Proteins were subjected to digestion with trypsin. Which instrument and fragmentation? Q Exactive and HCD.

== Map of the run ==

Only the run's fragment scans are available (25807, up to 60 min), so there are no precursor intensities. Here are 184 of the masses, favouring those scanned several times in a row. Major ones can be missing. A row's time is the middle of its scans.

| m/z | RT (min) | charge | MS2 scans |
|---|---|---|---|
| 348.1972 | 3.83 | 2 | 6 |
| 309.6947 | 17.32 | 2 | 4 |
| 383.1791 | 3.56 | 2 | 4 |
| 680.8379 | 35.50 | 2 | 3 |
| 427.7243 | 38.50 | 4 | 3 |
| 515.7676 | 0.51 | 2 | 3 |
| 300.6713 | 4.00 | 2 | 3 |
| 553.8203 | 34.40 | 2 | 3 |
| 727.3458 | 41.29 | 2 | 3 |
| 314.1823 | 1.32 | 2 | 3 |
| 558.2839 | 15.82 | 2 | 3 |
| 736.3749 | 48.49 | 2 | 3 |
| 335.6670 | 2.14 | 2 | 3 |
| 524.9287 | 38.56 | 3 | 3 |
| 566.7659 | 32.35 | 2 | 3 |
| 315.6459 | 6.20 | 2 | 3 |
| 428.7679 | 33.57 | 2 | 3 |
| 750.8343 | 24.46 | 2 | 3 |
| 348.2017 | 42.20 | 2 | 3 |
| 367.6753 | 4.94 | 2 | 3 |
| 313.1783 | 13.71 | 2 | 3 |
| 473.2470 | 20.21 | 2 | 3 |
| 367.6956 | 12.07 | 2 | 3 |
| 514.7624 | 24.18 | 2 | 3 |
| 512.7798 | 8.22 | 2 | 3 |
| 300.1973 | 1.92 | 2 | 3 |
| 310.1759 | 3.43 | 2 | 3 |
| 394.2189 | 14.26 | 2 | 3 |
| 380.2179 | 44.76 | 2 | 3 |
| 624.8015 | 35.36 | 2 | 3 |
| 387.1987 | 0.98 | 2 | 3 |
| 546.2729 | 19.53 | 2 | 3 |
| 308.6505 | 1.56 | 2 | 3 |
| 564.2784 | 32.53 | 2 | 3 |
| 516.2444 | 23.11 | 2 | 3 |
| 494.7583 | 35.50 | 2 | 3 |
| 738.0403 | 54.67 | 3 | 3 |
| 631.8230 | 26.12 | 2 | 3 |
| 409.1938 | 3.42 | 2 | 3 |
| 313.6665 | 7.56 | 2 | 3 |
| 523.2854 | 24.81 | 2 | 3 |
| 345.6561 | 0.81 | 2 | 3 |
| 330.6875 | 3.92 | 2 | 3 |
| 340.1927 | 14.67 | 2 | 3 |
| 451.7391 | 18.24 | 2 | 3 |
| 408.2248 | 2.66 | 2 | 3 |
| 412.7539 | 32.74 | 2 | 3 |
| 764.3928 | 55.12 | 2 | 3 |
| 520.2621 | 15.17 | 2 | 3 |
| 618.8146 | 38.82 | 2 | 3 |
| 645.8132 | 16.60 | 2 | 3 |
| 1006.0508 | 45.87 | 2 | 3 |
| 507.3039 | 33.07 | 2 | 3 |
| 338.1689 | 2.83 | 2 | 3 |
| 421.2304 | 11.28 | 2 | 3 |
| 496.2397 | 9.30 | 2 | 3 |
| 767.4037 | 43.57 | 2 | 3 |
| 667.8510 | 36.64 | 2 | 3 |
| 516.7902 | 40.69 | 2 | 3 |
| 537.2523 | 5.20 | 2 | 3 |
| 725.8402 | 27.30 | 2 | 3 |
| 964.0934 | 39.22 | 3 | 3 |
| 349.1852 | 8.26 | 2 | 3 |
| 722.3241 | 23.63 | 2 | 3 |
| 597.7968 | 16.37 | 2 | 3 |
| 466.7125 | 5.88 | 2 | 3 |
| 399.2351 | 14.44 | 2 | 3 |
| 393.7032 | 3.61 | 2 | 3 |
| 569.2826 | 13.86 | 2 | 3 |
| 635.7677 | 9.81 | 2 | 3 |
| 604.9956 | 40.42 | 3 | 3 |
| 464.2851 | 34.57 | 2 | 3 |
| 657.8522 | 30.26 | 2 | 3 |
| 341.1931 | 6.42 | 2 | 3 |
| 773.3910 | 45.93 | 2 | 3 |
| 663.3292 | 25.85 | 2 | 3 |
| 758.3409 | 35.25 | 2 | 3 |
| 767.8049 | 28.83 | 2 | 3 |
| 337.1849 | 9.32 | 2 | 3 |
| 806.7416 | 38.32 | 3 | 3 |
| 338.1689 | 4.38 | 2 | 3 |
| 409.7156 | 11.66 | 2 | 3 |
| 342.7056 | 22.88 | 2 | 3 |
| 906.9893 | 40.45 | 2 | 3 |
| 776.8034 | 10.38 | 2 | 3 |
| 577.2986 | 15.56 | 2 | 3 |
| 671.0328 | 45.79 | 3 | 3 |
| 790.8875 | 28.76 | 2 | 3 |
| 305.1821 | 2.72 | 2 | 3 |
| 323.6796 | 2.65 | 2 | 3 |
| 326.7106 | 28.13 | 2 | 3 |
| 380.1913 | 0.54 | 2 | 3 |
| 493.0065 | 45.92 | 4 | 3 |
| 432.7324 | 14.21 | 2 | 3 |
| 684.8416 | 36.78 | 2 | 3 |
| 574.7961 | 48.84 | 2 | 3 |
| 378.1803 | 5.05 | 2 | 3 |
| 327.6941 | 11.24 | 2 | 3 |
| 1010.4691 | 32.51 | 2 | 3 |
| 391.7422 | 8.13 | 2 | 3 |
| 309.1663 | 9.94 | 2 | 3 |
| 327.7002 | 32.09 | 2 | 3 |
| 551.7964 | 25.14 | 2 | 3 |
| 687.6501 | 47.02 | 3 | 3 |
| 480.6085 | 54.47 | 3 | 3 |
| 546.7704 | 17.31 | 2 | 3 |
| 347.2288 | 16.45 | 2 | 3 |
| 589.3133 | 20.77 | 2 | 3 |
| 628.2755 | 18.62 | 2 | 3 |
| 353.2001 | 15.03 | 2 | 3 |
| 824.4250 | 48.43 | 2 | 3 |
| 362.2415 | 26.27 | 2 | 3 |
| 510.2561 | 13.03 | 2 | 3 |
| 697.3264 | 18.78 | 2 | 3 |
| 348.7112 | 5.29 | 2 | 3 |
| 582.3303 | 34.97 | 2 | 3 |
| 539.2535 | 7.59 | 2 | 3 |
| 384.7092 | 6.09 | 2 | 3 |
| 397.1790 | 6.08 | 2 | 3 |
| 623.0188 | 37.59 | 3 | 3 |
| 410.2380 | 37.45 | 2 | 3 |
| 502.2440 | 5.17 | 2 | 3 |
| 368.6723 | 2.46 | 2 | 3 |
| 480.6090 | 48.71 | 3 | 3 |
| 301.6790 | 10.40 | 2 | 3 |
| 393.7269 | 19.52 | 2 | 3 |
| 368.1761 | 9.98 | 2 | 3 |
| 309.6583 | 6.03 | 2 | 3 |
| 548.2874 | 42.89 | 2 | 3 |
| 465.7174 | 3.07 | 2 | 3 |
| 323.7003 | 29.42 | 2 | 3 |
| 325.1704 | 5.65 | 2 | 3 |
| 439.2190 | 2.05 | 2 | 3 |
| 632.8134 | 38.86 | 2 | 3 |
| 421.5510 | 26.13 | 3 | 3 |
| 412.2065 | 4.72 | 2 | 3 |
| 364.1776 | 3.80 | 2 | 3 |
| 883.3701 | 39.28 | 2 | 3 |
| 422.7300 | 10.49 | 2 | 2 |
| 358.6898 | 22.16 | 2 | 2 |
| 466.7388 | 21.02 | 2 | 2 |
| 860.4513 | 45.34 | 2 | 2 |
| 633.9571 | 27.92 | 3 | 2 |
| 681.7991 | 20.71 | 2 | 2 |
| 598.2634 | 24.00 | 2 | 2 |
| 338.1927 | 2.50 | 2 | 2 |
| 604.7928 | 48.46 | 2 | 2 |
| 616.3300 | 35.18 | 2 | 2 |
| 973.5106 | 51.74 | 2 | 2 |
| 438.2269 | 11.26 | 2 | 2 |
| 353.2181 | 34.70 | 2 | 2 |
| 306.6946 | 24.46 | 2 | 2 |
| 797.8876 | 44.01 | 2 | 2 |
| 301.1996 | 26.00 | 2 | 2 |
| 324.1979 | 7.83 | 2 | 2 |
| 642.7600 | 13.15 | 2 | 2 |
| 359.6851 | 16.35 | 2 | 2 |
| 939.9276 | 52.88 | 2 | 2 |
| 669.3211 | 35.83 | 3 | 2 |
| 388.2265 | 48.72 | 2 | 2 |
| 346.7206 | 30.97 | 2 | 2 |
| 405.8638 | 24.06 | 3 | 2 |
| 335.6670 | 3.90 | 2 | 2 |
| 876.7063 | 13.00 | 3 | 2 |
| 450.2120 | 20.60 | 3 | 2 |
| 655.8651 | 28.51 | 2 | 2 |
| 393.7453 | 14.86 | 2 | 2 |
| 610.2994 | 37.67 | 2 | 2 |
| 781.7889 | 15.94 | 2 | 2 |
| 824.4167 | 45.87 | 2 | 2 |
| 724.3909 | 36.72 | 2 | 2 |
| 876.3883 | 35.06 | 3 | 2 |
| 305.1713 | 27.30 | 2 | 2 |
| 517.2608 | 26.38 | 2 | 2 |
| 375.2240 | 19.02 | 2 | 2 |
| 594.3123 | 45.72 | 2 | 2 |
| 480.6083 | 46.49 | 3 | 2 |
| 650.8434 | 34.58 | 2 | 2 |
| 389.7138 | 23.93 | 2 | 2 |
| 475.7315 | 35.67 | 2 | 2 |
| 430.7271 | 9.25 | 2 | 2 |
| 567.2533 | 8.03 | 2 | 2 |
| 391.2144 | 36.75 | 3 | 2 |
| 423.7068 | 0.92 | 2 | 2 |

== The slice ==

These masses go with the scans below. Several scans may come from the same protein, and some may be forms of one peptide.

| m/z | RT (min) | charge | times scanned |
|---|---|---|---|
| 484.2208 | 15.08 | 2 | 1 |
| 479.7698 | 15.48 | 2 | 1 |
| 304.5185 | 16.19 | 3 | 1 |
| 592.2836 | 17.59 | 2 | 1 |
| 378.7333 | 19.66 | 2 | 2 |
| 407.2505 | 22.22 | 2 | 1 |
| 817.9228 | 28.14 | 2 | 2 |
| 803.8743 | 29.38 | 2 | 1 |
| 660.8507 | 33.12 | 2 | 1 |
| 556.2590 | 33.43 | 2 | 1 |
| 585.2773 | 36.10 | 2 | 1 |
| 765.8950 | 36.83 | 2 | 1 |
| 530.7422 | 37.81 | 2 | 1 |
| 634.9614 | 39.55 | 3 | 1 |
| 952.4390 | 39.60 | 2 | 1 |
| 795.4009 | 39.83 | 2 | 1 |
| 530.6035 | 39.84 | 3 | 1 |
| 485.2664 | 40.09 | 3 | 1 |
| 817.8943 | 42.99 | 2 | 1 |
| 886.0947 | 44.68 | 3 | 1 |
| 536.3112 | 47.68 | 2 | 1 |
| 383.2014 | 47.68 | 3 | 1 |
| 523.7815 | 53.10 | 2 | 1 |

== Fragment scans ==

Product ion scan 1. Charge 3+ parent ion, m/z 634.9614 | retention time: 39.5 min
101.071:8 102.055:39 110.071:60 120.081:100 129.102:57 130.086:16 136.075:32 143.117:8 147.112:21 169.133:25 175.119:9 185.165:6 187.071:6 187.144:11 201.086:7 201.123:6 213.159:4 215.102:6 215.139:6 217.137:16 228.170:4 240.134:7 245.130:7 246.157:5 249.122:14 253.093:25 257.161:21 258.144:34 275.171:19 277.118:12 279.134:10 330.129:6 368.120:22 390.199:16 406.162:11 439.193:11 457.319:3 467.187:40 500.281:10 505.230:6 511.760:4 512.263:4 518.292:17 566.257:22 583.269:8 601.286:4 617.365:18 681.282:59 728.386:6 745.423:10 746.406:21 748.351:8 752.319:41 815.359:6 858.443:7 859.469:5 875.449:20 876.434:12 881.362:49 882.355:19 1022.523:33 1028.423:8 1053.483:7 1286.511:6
Assigned peaks: y1 = 147.112, y2 = 275.171, y3 = 390.199, y4 = 518.292, y5 = 617.365, y6 = 746.406, y7 = 875.449, y8 = 1022.523, y8++ = 511.760, b2 = 253.093, b3 = 368.120, b4 = 467.187, b5 = 566.257, b6 = 681.282, b7 = 752.319, b8 = 881.362, b9 = 1028.423, b11 = 1286.511, y1-H2O = 129.102, y1-NH3 = 130.086, y2-H2O = 257.161, y2-NH3 = 258.144, y4-H2O = 500.281, y6-H2O = 728.386, a4 = 439.193, DA internal = 187.071, AE internal = 201.086, DV internal = 215.102, VK internal = 228.170, EF-CO internal = 249.122, EF internal = 277.118, DDV internal = 330.129, EFE internal = 406.162, FEEV internal = 505.230, imm Q = 101.071, imm E = 102.055, imm H = 110.071, imm F = 120.081, y8++ isotope = 512.263
Interpretation: HDDVVDAEFEEVKDQK
Match probability: 99%
Other candidates: n/a

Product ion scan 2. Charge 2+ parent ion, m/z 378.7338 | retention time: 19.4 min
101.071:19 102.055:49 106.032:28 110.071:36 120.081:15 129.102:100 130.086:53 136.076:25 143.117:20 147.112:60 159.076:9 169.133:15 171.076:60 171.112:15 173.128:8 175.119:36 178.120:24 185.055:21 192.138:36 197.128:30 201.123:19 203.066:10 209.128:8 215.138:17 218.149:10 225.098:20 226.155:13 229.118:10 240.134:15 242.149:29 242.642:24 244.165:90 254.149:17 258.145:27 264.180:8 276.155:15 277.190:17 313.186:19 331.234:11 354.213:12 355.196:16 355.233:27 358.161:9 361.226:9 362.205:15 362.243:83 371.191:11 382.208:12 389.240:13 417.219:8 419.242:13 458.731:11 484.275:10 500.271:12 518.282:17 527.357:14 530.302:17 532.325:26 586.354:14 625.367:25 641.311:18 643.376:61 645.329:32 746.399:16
Assigned peaks: y1 = 147.112, y2 = 244.165, y5 = 586.354, y6 = 643.376, b2 = 171.112, y1-H2O = 129.102, y1-NH3 = 130.086, y2-H2O = 226.155, y3-H2O = 354.213, y3-NH3 = 355.196, y6-H2O = 625.367, y6-H2O++ = 313.186, b3-H2O = 254.149, a2 = 143.117, imm Q = 101.071
Interpretation: LGTLQPK
Match probability: 70%
Other candidates: another sequence or form 30%

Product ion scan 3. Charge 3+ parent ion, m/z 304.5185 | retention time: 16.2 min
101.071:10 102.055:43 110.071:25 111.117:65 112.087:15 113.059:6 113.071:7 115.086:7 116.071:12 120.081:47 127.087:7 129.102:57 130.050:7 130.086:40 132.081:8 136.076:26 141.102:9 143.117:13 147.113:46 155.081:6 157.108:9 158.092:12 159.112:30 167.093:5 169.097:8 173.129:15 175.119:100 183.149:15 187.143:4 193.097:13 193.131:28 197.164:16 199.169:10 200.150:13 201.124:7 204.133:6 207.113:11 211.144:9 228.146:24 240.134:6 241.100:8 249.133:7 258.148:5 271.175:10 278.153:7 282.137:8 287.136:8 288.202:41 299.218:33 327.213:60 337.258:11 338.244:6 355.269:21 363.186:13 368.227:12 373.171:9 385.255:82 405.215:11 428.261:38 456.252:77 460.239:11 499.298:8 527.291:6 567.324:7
Assigned peaks: y1 = 175.119, y2 = 288.202, y3 = 385.255, y3++ = 193.131, b2 = 228.146, b3 = 327.213, b4 = 456.252, b5 = 527.291, y1-H2O = 157.108, y1-NH3 = 158.092, y2-NH3 = 271.175, y3-NH3 = 368.227, y5-H2O = 567.324, a2 = 200.150, a3 = 299.218, a4 = 428.261, a5 = 499.298, imm E = 102.055, imm R-NH3 = 112.087
Interpretation: RAVEAPLR
Match probability: 99%
Other candidates: n/a

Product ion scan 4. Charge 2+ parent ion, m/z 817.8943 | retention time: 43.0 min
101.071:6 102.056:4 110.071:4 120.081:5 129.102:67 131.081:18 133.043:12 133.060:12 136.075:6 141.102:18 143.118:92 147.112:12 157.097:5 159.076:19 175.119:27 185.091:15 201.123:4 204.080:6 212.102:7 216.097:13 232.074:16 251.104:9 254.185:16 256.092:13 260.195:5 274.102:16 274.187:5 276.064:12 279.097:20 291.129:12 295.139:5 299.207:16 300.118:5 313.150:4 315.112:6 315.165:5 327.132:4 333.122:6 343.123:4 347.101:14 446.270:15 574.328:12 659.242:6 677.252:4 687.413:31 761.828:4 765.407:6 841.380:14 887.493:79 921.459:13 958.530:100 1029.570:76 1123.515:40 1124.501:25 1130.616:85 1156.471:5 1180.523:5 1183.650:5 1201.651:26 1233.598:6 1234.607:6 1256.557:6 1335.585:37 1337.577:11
Assigned peaks: y1 = 175.119, y2 = 274.187, y4 = 446.270, y5 = 574.328, y6 = 687.413, y8 = 887.493, y9 = 958.530, y10 = 1029.570, y11 = 1130.616, y12 = 1201.651, b2 = 159.076, b3 = 274.102, b7 = 677.252, y12-H2O = 1183.650, b3-H2O = 256.092, b7-H2O = 659.242, a2 = 131.081, C(+57.02)A-CO internal = 204.080, C(+57.02)A internal = 232.074, DC(+57.02) internal = 276.064, C(+57.02)AT-H2O internal = 315.112, ATAA internal = 315.165, C(+57.02)AT internal = 333.122, ADC(+57.02) internal = 347.101, imm Q = 101.071, imm E = 102.056, imm C(cam) = 133.043
Interpretation: SADC(+57.02)ATAAAELQTAVR
Match probability: 99%
Other candidates: n/a

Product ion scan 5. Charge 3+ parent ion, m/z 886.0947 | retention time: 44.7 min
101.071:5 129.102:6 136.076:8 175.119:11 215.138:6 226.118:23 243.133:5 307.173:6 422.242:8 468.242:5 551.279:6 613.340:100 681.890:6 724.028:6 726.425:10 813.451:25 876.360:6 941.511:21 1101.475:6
Assigned peaks: y1 = 175.119, y5 = 613.340, y5++ = 307.173, y6 = 726.425, y7 = 813.451, y8 = 941.511, b2 = 243.133, b5 = 468.242, a2 = 215.138, PGA internal = 226.118, PGAPV internal = 422.242, PGAPVE internal = 551.279, imm Q = 101.071, imm Y = 136.076
Interpretation: IEPGAPVEGNSYEQNEQSLPNNLR as its M+1 isotope
Match probability: 90%
Other candidates: n/a

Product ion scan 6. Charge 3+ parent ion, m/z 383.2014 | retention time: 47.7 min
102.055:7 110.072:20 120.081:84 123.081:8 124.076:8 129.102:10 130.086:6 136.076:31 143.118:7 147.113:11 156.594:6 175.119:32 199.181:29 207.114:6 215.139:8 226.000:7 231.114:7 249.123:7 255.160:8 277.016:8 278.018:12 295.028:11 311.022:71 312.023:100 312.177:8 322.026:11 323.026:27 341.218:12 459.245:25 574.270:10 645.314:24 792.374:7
Assigned peaks: y1 = 175.119, y2 = 312.177, y2++ = 156.594, y3 = 459.245, y4 = 574.270, y5 = 645.314, y6 = 792.374, a2 = 199.181, imm E = 102.055, imm H = 110.072, imm F = 120.081
Interpretation: IIEFADFHR
Match probability: 99%
Other candidates: n/a

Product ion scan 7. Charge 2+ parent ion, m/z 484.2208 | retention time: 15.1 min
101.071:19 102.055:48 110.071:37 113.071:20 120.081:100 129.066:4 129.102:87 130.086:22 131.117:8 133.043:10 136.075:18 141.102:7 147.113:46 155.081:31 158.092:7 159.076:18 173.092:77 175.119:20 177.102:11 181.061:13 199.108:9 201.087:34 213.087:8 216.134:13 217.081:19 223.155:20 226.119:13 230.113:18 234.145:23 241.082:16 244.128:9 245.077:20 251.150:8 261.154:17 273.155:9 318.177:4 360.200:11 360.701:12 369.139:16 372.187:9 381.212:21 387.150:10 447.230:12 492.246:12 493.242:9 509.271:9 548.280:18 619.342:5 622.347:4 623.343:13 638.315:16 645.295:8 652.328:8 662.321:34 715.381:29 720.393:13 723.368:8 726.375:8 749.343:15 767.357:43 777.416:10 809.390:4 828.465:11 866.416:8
Assigned peaks: y1 = 147.113, y2 = 234.145, y3 = 381.212, y4 = 509.271, y5 = 638.315, y6 = 767.357, b2 = 201.087, y1-H2O = 129.102, y1-NH3 = 130.086, y2-H2O = 216.134, y4-NH3 = 492.246, y6-H2O = 749.343, a2 = 173.092, EEQ-H2O internal = 369.139, EEQ internal = 387.150, imm Q = 101.071, imm E = 102.055, imm F = 120.081
Interpretation: AEEEQFSK
Match probability: 99%
Other candidates: n/a

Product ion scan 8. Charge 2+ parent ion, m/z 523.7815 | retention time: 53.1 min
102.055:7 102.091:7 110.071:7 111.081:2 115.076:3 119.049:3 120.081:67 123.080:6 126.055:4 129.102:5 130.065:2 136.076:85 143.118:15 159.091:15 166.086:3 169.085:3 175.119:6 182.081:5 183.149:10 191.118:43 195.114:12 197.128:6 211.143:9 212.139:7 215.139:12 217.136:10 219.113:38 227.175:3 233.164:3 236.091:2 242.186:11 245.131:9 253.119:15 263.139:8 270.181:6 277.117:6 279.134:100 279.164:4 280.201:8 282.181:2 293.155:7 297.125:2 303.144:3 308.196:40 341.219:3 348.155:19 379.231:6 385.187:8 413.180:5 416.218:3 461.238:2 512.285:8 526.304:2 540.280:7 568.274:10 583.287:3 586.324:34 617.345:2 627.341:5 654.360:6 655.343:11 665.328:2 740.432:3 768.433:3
Assigned peaks: y1 = 182.081, y2 = 279.134, y5 = 586.324, b2 = 219.113, b3 = 348.155, b4 = 461.238, b6 = 655.343, b7 = 768.433, b5-H2O = 540.280, a2 = 191.118, a7 = 740.432, LP-CO internal = 183.149, PP internal = 195.114, LP internal = 211.143, FE internal = 277.117, LPP internal = 308.196, imm E = 102.055, imm F = 120.081, imm Y = 136.076
Interpretation: AFELPPLPY
Match probability: 98%
Other candidates: n/a

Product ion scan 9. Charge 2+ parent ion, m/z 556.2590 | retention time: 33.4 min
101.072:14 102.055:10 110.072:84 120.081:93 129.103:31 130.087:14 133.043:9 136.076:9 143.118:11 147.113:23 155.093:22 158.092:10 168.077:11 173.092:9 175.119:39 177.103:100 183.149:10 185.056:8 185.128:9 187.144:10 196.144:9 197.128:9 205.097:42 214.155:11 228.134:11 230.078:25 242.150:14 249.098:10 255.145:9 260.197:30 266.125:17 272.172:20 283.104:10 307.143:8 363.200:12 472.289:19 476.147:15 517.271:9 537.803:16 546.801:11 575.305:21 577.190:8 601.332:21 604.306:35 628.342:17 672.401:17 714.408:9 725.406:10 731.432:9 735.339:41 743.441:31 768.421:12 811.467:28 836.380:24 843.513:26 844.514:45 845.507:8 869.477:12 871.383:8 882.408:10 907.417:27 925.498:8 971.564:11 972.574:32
Assigned peaks: y1 = 147.113, y2 = 260.197, y5 = 575.305, y6 = 735.339, y7 = 836.380, y8 = 907.417, b2 = 205.097, y1-H2O = 129.103, y1-NH3 = 130.087, a2 = 177.103, C(+57.02)AED internal = 476.147, imm E = 102.055, imm F = 120.081, imm C(cam) = 133.043
Interpretation: GFATC(+57.02)AEDIK
Match probability: 99%
Other candidates: n/a

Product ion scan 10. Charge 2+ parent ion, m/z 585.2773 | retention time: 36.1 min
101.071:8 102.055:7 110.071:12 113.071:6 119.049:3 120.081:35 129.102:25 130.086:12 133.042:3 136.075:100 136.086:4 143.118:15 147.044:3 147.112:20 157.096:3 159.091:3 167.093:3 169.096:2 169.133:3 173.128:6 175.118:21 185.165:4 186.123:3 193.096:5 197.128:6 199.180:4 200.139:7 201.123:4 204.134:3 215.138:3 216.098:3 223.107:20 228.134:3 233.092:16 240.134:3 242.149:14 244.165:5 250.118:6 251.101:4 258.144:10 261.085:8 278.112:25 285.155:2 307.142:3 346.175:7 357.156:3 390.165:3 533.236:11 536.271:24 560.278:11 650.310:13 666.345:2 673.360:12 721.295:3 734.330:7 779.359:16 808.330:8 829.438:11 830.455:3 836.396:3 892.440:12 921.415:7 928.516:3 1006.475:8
Assigned peaks: y1 = 147.112, y4 = 536.271, y5 = 650.310, y6 = 779.359, y7 = 892.440, y8 = 1006.475, b2 = 278.112, y1-H2O = 129.102, y1-NH3 = 130.086, y2-H2O = 258.144, b2-NH3 = 261.085, a2 = 250.118, NI-CO internal = 200.139, NI internal = 228.134, PYE internal = 390.165, imm E = 102.055, imm Y = 136.075
Interpretation: YNIENPYEK
Match probability: 99%
Other candidates: n/a

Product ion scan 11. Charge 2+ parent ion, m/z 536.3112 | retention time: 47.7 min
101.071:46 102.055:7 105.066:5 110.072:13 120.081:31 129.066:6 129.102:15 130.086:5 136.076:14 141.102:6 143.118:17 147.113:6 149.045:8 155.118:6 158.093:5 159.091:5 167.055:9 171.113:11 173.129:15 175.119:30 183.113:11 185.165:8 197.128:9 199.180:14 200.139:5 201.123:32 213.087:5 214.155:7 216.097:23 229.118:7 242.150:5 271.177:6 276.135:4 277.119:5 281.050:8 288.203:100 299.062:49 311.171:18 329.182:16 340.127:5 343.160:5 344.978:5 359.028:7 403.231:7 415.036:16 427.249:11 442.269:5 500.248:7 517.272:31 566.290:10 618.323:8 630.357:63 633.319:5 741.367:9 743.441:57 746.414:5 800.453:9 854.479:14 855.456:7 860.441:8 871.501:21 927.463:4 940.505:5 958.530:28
Assigned peaks: y1 = 175.119, y2 = 288.203, y3 = 403.231, y4 = 517.272, y5 = 630.357, y6 = 743.441, y7 = 871.501, y8 = 958.530, b2 = 201.123, b3 = 329.182, b4 = 442.269, y1-NH3 = 158.093, y2-NH3 = 271.177, y4-NH3 = 500.248, y7-NH3 = 854.479, y7-H2O++ = 427.249, b2-H2O = 183.113, b3-H2O = 311.171, a2 = 173.129, QL-CO internal = 214.155, SQ internal = 216.097, DI internal = 229.118, QL internal = 242.150, LND internal = 343.160, imm Q = 101.071
Interpretation: LSQLLNDIR
Match probability: 99%
Other candidates: n/a

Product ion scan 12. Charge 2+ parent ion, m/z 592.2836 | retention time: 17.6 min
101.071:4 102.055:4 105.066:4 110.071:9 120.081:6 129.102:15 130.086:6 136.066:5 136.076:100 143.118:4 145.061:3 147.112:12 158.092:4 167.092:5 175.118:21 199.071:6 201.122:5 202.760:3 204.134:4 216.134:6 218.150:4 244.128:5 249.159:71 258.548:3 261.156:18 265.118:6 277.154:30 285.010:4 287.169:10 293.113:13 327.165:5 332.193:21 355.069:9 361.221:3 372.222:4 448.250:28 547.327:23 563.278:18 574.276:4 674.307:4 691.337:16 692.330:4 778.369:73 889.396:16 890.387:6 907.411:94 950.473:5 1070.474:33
Assigned peaks: y1 = 175.118, y3 = 361.221, y4 = 448.250, y5 = 563.278, y6 = 691.337, y7 = 778.369, y8 = 907.411, y9 = 1070.474, b2 = 277.154, y1-NH3 = 158.092, y6-NH3 = 674.307, y8-H2O = 889.396, y8-NH3 = 890.387, a2 = 249.159, YE-CO internal = 265.118, YE internal = 293.113, imm Q = 101.071, imm E = 102.055, imm Y = 136.076
Interpretation: IYESQDSSVR
Match probability: 99%
Other candidates: n/a

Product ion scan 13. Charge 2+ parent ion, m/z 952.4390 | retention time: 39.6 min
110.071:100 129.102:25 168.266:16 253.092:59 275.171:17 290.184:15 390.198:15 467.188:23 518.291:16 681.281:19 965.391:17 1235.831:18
Assigned peaks: y2 = 275.171, y3 = 390.198, y4 = 518.291, b2 = 253.092, b4 = 467.188, b6 = 681.281, y1-H2O = 129.102, imm H = 110.071
Interpretation: HDDVVDAEFEEVKDQK as its M+1 isotope
Match probability: 90%
Other candidates: n/a

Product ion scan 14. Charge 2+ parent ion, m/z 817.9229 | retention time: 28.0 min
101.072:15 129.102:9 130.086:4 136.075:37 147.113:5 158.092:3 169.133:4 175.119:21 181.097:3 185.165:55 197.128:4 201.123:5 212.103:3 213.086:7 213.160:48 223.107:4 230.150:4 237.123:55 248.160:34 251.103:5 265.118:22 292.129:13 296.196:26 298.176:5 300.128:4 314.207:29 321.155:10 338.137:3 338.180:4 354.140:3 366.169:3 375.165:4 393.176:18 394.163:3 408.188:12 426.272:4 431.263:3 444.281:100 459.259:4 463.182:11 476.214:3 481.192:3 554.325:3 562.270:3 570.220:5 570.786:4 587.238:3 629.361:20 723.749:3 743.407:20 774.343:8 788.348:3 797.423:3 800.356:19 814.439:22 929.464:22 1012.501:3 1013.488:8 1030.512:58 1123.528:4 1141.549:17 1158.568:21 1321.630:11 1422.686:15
Assigned peaks: y1 = 147.113, y2 = 248.160, y4 = 444.281, y6 = 629.361, y7 = 743.407, y8 = 814.439, y9 = 929.464, y10 = 1030.512, y11 = 1158.568, y12 = 1321.630, y13 = 1422.686, b2 = 213.160, b3 = 314.207, y1-H2O = 129.102, y1-NH3 = 130.086, y2-H2O = 230.150, y4-H2O = 426.272, y5-H2O = 554.325, y10-H2O = 1012.501, y10-NH3 = 1013.488, y11-NH3 = 1141.549, y11-H2O++ = 570.786, b3-H2O = 296.196, b4-H2O = 459.259, a2 = 185.165, PV-CO internal = 169.133, PV internal = 197.128, VT internal = 201.123, TY-CO internal = 237.123, TY internal = 265.118, YQ internal = 292.129, PVT internal = 298.176, NGQ internal = 300.128, TYQ-H2O internal = 375.165, TYQ internal = 393.176, imm Q = 101.072, imm Y = 136.075
Interpretation: LVTYQTDANGQPVTK
Match probability: 99%
Other candidates: n/a

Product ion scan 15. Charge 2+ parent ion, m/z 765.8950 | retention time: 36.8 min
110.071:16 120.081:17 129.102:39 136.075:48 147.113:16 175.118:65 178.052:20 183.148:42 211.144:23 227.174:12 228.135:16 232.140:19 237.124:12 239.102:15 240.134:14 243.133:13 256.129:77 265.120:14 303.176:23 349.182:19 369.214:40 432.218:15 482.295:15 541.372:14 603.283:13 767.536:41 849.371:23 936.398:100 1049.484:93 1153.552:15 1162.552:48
Assigned peaks: y1 = 175.118, y3 = 349.182, y8 = 849.371, y9 = 936.398, y10 = 1049.484, y11 = 1162.552, b2 = 256.129, b3 = 369.214, b4 = 482.295, a2 = 228.135, PL-CO internal = 183.148, PL internal = 211.144, LI internal = 227.174
Interpretation: (+57.02)-TPLIISGQAEDSSR
Match probability: 65%
Other candidates: another sequence or form 35%

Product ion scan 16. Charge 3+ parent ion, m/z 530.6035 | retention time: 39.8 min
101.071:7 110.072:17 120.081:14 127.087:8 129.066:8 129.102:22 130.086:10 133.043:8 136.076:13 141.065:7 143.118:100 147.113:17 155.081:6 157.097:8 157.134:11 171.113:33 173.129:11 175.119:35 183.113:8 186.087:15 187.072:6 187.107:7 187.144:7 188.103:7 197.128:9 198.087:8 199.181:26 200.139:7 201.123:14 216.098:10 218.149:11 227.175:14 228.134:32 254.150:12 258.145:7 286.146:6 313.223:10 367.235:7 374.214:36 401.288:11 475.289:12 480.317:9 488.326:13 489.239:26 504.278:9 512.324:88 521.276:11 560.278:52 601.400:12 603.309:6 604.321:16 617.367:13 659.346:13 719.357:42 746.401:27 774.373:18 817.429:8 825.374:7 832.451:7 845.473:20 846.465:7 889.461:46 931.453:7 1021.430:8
Assigned peaks: y1 = 175.119, y3 = 374.214, y4 = 489.239, y6 = 659.346, y7 = 774.373, y9 = 1021.430, b2 = 227.175, b9 = 931.453, b5-H2O = 480.317, a2 = 199.181, imm Q = 101.071, imm C(cam) = 133.043
Interpretation: LLATVASC(+57.02)DAVDAQR
Match probability: 95%
Other candidates: n/a

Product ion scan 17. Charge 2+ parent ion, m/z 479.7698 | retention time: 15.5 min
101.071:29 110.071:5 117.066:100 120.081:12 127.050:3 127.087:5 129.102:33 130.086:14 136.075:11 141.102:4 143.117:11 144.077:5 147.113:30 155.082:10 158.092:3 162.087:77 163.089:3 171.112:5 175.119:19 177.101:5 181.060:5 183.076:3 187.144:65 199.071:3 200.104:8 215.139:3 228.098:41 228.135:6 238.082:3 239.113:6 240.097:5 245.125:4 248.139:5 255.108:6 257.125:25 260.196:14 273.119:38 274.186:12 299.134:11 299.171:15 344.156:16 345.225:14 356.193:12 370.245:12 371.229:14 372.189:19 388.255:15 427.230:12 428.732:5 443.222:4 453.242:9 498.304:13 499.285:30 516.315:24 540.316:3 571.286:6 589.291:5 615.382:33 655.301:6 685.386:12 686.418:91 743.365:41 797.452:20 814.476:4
Assigned peaks: y1 = 147.113, y2 = 260.196, y3 = 388.255, y4 = 516.315, b3 = 372.189, b4 = 443.222, b5 = 571.286, y1-H2O = 129.102, y1-NH3 = 130.086, y3-H2O = 370.245, y3-NH3 = 371.229, y4-H2O = 498.304, y4-NH3 = 499.285, imm Q = 101.071
Interpretation: KDQAQQLK
Match probability: 98%
Other candidates: n/a

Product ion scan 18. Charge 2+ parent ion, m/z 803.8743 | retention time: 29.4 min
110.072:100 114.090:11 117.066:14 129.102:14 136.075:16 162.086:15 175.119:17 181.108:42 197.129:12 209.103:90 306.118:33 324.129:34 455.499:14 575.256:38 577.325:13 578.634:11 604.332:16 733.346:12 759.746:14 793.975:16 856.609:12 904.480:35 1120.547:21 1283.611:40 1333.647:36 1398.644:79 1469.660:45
Assigned peaks: y1 = 175.119, y8 = 904.480, y10 = 1120.547, y11 = 1283.611, y12 = 1398.644, y13 = 1469.660, b2 = 209.103, b3 = 324.129, b3-H2O = 306.118, a2 = 181.108, imm H = 110.072, imm Y = 136.075
Interpretation: HADYTN(+0.98)VSLTQNSR
Match probability: 85%
Other candidates: another sequence or form 15%

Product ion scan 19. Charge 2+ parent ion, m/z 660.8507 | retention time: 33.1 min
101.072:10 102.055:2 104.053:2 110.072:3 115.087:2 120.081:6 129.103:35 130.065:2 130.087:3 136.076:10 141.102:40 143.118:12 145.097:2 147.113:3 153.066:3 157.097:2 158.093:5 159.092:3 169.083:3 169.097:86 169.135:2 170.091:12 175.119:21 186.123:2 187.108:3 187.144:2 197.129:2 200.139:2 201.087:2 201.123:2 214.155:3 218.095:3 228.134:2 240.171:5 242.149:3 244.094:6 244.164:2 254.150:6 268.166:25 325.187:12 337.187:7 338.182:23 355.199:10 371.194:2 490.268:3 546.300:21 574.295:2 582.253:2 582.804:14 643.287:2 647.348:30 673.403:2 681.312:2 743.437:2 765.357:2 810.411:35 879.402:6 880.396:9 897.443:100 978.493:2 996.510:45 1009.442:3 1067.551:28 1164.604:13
Assigned peaks: y1 = 175.119, y5 = 546.300, y6 = 647.348, y7 = 810.411, y8 = 897.443, y9 = 996.510, y10 = 1067.551, y11 = 1164.604, y11++ = 582.804, b2 = 157.097, b3 = 254.150, b4 = 325.187, y1-NH3 = 158.093, y9-H2O = 978.493, y11-NH3++ = 574.295, a2 = 129.103, PA-CO internal = 141.102, PA internal = 169.097, VP-CO internal = 169.135, VS internal = 187.108, VP internal = 197.129, QV-CO internal = 200.139, QV internal = 228.134, VPA internal = 268.166, PAVS internal = 355.199, imm Q = 101.072, imm Y = 136.076
Interpretation: GVPAVSYTGSQVR
Match probability: 99%
Other candidates: n/a

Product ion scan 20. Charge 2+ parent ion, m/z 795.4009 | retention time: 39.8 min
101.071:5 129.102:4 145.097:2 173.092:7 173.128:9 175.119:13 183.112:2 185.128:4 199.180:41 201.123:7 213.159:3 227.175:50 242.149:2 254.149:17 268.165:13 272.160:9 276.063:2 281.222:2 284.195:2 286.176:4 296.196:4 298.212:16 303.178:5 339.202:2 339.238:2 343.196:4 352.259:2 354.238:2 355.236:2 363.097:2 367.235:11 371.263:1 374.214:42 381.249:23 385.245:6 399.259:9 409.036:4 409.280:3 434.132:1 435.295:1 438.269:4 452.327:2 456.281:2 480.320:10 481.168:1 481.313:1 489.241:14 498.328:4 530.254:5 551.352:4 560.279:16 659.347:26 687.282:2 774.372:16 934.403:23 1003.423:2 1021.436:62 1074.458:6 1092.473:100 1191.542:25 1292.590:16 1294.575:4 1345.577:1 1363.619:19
The same neutral mass as scan 16, at another charge and at about the same time. Recurring here: that scan's b2, y1, y3, y4, y6, y7 and y9.
Assigned peaks: y1 = 175.119, y2 = 303.178, y3 = 374.214, y4 = 489.241, y6 = 659.347, y7 = 774.372, y8 = 934.403, y9 = 1021.436, y10 = 1092.473, y11 = 1191.542, y12 = 1292.590, y13 = 1363.619, b2 = 227.175, b3 = 298.212, b4 = 399.259, b5 = 498.328, y9-H2O = 1003.423, y10-H2O = 1074.458, b4-H2O = 381.249, b5-H2O = 480.320, b6-H2O = 551.352, a2 = 199.180, a4 = 371.263, AT-CO internal = 145.097, AT internal = 173.092, TV-CO internal = 173.128, TV-H2O internal = 183.112, LA internal = 185.128, TV internal = 201.123, ATV-H2O internal = 254.149, LAT-H2O internal = 268.165, ATV internal = 272.160, C(+57.02)D internal = 276.063, LAT internal = 286.176, ATVA internal = 343.196, SC(+57.02)D internal = 363.097, LATV internal = 385.245, ASC(+57.02)D internal = 434.132, imm Q = 101.071
Interpretation: LLATVASC(+57.02)DAVDAQR
Match probability: 98%
Other candidates: n/a

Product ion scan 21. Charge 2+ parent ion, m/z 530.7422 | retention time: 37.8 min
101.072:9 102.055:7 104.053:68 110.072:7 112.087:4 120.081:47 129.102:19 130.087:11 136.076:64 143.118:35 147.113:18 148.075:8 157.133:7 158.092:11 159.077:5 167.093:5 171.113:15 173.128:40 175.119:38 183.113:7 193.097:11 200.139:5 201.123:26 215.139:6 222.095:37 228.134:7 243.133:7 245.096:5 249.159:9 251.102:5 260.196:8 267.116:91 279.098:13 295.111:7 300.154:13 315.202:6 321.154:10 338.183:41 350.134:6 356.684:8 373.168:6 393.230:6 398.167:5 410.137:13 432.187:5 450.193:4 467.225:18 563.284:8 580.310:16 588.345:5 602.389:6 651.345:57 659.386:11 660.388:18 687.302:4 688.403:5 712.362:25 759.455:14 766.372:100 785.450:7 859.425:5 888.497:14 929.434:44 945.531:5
Assigned peaks: y1 = 175.119, y2 = 338.183, y3 = 467.225, y4 = 580.310, y5 = 651.345, y6 = 766.372, b2 = 295.111, b3 = 410.137, y1-NH3 = 158.092, y2-NH3 = 321.154, y3-NH3 = 450.193, y4-NH3 = 563.284, a2 = 267.116, IE-CO internal = 215.139, IE internal = 243.133, DAI internal = 300.154, imm E = 102.055, imm M = 104.053, imm R-NH3 = 112.087, imm F = 120.081, imm Y = 136.076
Interpretation: M(+15.99)FDAIEYR
Match probability: 99%
Other candidates: n/a

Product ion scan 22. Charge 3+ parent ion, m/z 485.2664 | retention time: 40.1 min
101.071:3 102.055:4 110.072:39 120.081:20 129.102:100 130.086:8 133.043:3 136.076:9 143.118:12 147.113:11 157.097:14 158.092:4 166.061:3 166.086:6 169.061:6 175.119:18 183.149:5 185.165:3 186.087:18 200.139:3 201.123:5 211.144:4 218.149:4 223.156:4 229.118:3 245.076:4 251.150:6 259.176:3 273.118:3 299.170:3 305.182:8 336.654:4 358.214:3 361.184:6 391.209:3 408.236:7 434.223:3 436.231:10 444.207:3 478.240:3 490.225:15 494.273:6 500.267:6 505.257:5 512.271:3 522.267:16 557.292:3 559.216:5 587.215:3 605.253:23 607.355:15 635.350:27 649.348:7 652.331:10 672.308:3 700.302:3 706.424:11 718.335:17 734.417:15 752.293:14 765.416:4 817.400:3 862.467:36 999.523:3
Assigned peaks: y1 = 147.113, y2 = 218.149, y3 = 305.182, y4 = 434.223, y5 = 505.257, y6 = 652.331, y7 = 765.416, y8 = 862.467, y9 = 999.523, y9++ = 500.267, y12++ = 649.348, b2 = 157.097, y1-NH3 = 130.086, y2-H2O = 200.139, y2-NH3 = 201.123, a2 = 129.102, GQ-CO internal = 158.092, PI-CO internal = 183.149, GQ internal = 186.087, PI internal = 211.144, IH-CO internal = 223.156, IH internal = 251.150, GQI internal = 299.170, PIF internal = 358.214, GQIH internal = 436.231, imm Q = 101.071, imm E = 102.055, imm H = 110.072, imm F = 120.081
Interpretation: GVGQIHPIFAESAK
Match probability: 99%
Other candidates: n/a

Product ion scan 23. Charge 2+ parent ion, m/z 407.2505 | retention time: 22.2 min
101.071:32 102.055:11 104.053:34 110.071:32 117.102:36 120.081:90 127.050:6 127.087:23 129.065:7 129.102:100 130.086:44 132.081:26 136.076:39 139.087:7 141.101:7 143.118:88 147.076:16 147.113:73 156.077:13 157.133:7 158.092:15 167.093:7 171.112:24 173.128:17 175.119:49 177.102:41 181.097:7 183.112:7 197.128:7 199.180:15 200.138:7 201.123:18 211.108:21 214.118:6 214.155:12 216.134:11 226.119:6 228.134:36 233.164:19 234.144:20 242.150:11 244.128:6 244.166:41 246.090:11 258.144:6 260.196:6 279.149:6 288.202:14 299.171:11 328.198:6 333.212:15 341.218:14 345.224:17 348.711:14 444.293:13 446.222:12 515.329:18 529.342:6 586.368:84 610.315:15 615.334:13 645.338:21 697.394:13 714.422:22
Assigned peaks: y1 = 175.119, y2 = 288.202, y3 = 345.224, y5 = 586.368, b2 = 228.134, b3 = 341.218, y1-NH3 = 158.092, y3-NH3 = 328.198, b2-NH3 = 211.108, a2 = 200.138, imm Q = 101.071
Interpretation: LNLQGLR
Match probability: 55%
Other candidates: (+57.02)-LQAVGLR 5%; another sequence or form 40%

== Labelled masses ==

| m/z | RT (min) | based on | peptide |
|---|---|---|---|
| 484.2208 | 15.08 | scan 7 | AEEEQFSK |
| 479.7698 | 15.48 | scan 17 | KDQAQQLK |
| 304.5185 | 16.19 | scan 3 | RAVEAPLR |
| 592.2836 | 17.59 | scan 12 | IYESQDSSVR |
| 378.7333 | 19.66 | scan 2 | LGTLQPK (uncertain) |
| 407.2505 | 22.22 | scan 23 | LNLQGLR (uncertain) |
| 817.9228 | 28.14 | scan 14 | LVTYQTDANGQPVTK |
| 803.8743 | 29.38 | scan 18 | HADYTN(+0.98)VSLTQNSR |
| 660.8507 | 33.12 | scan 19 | GVPAVSYTGSQVR |
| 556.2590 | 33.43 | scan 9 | GFATC(+57.02)AEDIK |
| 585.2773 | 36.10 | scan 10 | YNIENPYEK |
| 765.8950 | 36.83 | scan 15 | (+57.02)-TPLIISGQAEDSSR (uncertain) |
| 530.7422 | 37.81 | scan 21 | M(+15.99)FDAIEYR |
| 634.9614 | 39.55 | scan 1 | HDDVVDAEFEEVKDQK |
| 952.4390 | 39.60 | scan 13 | HDDVVDAEFEEVKDQK as its M+1 isotope |
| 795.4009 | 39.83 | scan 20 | LLATVASC(+57.02)DAVDAQR |
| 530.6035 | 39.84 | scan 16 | LLATVASC(+57.02)DAVDAQR |
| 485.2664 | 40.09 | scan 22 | GVGQIHPIFAESAK |
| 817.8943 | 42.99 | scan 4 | SADC(+57.02)ATAAAELQTAVR |
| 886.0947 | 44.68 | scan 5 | IEPGAPVEGNSYEQNEQSLPNNLR as its M+1 isotope |
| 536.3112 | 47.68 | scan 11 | LSQLLNDIR |
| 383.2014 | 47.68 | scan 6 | IIEFADFHR |
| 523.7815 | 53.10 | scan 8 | AFELPPLPY |